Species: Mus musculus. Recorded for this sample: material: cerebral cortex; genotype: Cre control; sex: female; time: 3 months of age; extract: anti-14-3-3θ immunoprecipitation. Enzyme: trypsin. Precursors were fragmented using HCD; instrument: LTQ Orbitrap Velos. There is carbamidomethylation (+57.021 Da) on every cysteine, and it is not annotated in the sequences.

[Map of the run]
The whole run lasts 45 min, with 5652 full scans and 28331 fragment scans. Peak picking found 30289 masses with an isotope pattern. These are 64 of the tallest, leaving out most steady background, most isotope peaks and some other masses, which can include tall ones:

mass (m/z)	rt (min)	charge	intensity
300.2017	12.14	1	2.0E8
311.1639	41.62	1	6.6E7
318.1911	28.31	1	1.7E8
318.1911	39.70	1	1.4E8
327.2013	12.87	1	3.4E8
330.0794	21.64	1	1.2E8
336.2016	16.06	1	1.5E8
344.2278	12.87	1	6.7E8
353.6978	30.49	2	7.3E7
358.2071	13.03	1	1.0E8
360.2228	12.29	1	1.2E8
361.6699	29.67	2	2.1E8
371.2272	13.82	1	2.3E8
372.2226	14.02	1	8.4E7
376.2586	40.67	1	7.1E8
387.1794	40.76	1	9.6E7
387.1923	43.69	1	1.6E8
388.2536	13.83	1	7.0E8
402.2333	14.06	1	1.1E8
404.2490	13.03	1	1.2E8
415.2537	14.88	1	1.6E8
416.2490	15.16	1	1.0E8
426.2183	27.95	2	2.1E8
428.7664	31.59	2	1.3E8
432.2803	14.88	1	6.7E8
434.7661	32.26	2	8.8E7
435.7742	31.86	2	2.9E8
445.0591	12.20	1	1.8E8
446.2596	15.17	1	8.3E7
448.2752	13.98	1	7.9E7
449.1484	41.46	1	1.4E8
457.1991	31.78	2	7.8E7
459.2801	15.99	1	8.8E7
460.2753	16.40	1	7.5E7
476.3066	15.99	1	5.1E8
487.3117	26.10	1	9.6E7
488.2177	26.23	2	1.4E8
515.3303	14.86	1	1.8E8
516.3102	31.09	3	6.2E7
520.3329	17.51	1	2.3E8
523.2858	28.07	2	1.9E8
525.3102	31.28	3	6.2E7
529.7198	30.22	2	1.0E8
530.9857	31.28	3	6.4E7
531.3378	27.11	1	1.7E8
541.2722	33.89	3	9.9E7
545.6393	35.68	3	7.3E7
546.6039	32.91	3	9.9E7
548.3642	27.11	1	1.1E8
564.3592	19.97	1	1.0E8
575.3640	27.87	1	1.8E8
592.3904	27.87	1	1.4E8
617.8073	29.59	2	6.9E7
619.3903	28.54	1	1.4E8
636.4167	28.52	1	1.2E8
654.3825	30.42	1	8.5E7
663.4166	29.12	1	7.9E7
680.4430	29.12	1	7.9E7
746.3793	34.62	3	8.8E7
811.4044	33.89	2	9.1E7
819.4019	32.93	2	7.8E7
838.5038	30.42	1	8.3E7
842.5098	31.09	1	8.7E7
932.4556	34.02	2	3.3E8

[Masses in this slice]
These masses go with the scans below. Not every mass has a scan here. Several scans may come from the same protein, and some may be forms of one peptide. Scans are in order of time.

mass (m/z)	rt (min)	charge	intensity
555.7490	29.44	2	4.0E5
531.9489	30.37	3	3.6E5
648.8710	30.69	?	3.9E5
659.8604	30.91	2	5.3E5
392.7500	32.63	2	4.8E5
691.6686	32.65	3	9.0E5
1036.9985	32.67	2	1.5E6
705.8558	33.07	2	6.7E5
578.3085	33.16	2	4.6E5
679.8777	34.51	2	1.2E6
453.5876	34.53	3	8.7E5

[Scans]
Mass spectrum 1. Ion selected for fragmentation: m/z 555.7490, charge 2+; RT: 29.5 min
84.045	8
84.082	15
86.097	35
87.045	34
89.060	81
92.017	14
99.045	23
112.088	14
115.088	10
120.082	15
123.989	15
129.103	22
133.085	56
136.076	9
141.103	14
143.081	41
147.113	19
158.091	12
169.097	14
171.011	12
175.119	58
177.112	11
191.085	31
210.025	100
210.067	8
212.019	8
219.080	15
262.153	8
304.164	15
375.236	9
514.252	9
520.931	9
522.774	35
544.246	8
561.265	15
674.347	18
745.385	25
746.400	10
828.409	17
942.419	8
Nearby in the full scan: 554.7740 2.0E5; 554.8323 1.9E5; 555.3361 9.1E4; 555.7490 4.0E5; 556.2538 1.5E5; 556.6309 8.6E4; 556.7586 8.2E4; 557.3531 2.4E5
Marked peaks: 175.119 is y1 +R, 304.164 is y2 +E, 561.265 is y4 +QE, 674.347 is y5 +L, 745.385 is y6 +A, 219.080 is b2 +SM, 158.091 is y1-NH3, 191.085 is a2, 84.045 is immonium E-H2O, 86.097 is immonium L/I, 112.088 is immonium R-NH3
Peptide matches:
* SMM[Oxidation]ALQEER - 99%
Source protein: Jouberin (Ahi1, Q8K3E5)

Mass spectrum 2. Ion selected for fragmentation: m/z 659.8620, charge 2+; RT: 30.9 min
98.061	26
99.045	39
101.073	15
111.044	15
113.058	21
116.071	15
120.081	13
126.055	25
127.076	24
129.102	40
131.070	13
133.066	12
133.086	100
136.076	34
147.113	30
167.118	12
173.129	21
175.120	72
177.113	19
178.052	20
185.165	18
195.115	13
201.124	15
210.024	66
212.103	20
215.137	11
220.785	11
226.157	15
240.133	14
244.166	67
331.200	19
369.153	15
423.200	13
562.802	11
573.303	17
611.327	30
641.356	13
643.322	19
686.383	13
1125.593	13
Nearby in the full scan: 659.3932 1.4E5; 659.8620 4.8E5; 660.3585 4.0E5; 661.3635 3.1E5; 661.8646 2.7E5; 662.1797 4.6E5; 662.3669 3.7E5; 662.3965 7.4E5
Marked peaks: 147.113 is y1 +K, 244.166 is y2 +P, 331.200 is y3 +S, 573.303 is y5 +NQ, 686.383 is y6 +L, 562.802 is y10++, 611.327 is y11++ +P, 195.115 is b2 +PP, 129.102 is y1-H2O, 226.157 is y2-H2O, 167.118 is a2, 423.200 is int(PPNN), 101.073 is immonium Q
Peptide matches:
* PPPNNLLNQSPK - 99%
Source protein: SRC kinase signaling inhibitor 1 (Srcin1, Q9QWI6)

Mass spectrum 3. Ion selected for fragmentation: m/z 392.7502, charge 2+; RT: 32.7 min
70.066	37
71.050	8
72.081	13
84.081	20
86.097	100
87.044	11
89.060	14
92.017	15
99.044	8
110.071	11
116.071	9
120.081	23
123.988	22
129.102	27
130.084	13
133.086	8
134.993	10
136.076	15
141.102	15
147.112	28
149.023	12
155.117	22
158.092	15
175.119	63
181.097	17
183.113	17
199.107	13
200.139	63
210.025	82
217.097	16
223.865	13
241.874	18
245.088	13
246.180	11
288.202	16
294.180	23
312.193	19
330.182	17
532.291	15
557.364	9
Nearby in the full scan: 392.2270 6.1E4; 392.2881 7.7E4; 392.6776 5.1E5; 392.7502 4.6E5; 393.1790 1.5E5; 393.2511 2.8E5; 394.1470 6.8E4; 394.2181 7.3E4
Marked peaks: 147.112 is y1 +K, 246.180 is y2 +V, 557.364 is y5 +PTL, 129.102 is y1-H2O, 130.084 is y1-NH3, 200.139 is a2, 294.180 is int(IPT-H2O), 312.193 is int(IPT), 70.066 is immonium P, 72.081 is immonium V, 84.081 is immonium K-NH3, 86.097 is immonium L/I
Peptide matches:
* NIPTLVK - 85%
* another sequence or form - 15%
Source protein: HECT-type E3 ubiquitin transferase (Herc1, E9PZP8)

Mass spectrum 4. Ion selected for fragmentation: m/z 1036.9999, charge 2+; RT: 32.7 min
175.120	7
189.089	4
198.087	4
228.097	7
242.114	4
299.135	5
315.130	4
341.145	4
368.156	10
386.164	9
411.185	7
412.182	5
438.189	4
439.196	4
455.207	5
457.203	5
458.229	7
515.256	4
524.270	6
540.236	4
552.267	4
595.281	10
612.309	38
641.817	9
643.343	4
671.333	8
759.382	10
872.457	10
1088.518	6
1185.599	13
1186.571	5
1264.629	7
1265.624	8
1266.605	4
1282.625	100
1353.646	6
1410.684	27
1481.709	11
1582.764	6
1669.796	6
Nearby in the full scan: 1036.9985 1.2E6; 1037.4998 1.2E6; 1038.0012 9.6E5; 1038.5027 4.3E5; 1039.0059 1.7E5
Marked peaks: 175.120 is y1 +R, 458.229 is y4 +PGE, 515.256 is y5 +G, 612.309 is y6 +P, 759.382 is y7 +F, 872.457 is y8 +L, 1088.518 is y10 +SE, 1185.599 is y11 +P, 1282.625 is y12 +P, 641.817 is y12++, 1353.646 is y13 +A, 1410.684 is y14 +G, 1481.709 is y15 +A, 1582.764 is y16 +T, 1669.796 is y17 +S, 189.089 is b2 +ST, 595.281 is y6-NH3, 1264.629 is y12-H2O, 1265.624 is y12-NH3, 228.097 is b3-H2O, 315.130 is b4-H2O, 386.164 is b5-H2O, 411.185 is int(PPSE), 671.333 is int(PPSELF)
Peptide matches:
* STGSASTAGAPPSELFPGPGER - 99%
Source protein: SRC kinase signaling inhibitor 1 (Srcin1, Q9QWI6)

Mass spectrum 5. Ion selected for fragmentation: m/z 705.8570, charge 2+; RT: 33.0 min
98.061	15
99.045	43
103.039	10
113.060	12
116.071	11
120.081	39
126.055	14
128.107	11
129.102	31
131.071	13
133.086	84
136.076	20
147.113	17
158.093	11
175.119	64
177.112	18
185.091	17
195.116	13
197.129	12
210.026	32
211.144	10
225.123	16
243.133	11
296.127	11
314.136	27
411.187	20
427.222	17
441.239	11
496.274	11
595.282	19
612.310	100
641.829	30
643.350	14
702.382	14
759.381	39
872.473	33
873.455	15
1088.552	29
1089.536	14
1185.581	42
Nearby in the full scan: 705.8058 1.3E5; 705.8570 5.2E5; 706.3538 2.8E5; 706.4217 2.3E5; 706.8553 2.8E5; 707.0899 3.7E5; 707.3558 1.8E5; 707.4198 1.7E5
Relative to scan 4, the neutral mass is about 662.29 Da lighter. The peaks in common include that scan's y1, y6, y7, y8, y11 and y12++.
Marked peaks: 175.119 is y1 +R, 612.310 is y6, 759.381 is y7 +F, 872.473 is y8 +L, 1088.552 is y10 +SE, 1185.581 is y11 +P, 641.829 is y12++ +P, 158.093 is y1-NH3, 595.282 is y6-NH3, 1089.536 is b12-H2O, 185.091 is int(PS), 225.123 is int(EL-H2O), 243.133 is int(EL), 296.127 is int(PSE-H2O), 314.136 is int(PSE), 411.187 is int(PPSE), 427.222 is int(PSEL), 120.081 is immonium F
Peptide matches:
* GAPPSELFPGPGER - 99%
Source protein: SRC kinase signaling inhibitor 1 (Srcin1, Q9QWI6)

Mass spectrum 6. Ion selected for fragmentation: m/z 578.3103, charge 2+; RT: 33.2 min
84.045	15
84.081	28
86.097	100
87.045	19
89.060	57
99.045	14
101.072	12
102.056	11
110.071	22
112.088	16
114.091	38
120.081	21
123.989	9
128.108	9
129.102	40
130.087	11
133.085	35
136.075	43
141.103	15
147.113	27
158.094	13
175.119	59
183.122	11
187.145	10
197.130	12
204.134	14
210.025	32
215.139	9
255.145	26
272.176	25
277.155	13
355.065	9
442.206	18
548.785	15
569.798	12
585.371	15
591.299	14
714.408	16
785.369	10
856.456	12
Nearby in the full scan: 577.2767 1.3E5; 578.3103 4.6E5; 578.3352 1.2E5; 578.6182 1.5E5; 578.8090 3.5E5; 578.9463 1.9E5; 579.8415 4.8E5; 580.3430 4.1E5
Marked peaks: 175.119 is y1 +R, 272.176 is y2 +P, 585.371 is y5 +LTV, 714.408 is y6 +E, 183.122 is b1 +[Delta:H(2)C(2)]-R, 442.206 is b4 +GSD, 785.369 is b7 +ELT, 158.094 is y1-NH3, 255.145 is y2-NH3, 569.798 is precursor-NH3++, 84.045 is immonium E-H2O, 86.097 is immonium L/I, 102.056 is immonium E, 112.088 is immonium R-NH3
Peptide matches:
* [Delta:H(2)C(2)]-RGSDELTVPR - 85%
* another sequence or form - 15%
Source protein: SRC kinase signaling inhibitor 1 (Srcin1, Q9QWI6)

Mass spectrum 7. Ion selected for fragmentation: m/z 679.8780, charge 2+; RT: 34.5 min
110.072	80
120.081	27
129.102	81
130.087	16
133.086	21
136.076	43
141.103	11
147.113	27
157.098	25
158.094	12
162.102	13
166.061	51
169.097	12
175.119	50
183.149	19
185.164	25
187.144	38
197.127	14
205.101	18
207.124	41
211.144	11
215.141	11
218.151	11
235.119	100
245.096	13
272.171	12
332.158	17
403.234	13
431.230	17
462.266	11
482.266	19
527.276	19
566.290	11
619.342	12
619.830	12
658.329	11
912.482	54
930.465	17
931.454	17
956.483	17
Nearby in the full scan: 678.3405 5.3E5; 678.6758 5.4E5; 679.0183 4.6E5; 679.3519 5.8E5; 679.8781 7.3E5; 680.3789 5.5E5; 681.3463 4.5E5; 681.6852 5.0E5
Marked peaks: 147.113 is y1 +K, 218.151 is y2 +A, 482.266 is y4 +YT, 912.482 is y8, 129.102 is y1-H2O, 130.087 is y1-NH3, 185.164 is a2, 332.158 is int(PSF), 431.230 is int(PSFV), 110.072 is immonium H, 120.081 is immonium F, 136.076 is immonium Y
Peptide matches:
* VLPHPSFVYTAK - 90%
Source protein: Jouberin (Ahi1, Q8K3E5)

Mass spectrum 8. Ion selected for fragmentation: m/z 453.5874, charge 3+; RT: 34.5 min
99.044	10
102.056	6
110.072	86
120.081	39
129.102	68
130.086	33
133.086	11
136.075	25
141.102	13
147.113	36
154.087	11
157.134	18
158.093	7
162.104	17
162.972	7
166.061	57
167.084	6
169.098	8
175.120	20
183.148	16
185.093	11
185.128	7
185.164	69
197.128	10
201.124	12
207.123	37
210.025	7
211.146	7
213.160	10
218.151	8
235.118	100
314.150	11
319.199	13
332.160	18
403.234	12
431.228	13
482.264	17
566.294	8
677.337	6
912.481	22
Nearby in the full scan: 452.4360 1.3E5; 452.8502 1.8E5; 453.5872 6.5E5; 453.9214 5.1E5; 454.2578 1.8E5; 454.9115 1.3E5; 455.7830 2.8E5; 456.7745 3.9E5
The same neutral mass as scan 7, in a different charge state and at about the same time. The peaks in common include scan 7's y1, y2, y4 and y8.
Marked peaks: 147.113 is y1 +K, 218.151 is y2 +A, 319.199 is y3 +T, 482.264 is y4 +Y, 912.481 is y8, 213.160 is b2 +VL, 129.102 is y1-H2O, 130.086 is y1-NH3, 201.124 is y2-NH3, 185.164 is a2, 167.084 is int(PS-H2O), 183.148 is int(LP-CO), 185.093 is int(PS), 207.123 is int(PH-CO), 211.146 is int(LP), 235.118 is int(PH), 314.150 is int(PSF-H2O), 332.160 is int(PSF), 431.228 is int(PSFV), 110.072 is immonium H, 120.081 is immonium F, 136.075 is immonium Y
Peptide matches:
* VLPHPSFVYTAK - 99%
Source protein: Jouberin (Ahi1, Q8K3E5)

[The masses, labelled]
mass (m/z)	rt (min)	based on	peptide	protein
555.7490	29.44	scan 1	SMM[Oxidation]ALQEER	Ahi1
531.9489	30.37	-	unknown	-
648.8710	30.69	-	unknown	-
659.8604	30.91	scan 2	PPPNNLLNQSPK	Srcin1
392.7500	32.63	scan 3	NIPTLVK	Herc1
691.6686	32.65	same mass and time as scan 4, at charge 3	STGSASTAGAPPSELFPGPGER	Srcin1
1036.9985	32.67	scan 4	STGSASTAGAPPSELFPGPGER	Srcin1
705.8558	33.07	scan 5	GAPPSELFPGPGER	Srcin1
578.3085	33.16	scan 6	[Delta:H(2)C(2)]-RGSDELTVPR	Srcin1
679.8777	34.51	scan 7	VLPHPSFVYTAK	Ahi1
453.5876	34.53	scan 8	VLPHPSFVYTAK	Ahi1

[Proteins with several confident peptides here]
- Scans 1, 7 and 8: 2 peptides of Jouberin (Ahi1, Q8K3E5). These scans cover residues 399-407 and 543-554 of its 1047 residues.
- Scans 2, 4, 5 and 6: 4 peptides of SRC kinase signaling inhibitor 1 (Srcin1, Q9QWI6). These scans cover residues 595-616, 902-913 and 1052-1061 of its 1250 residues.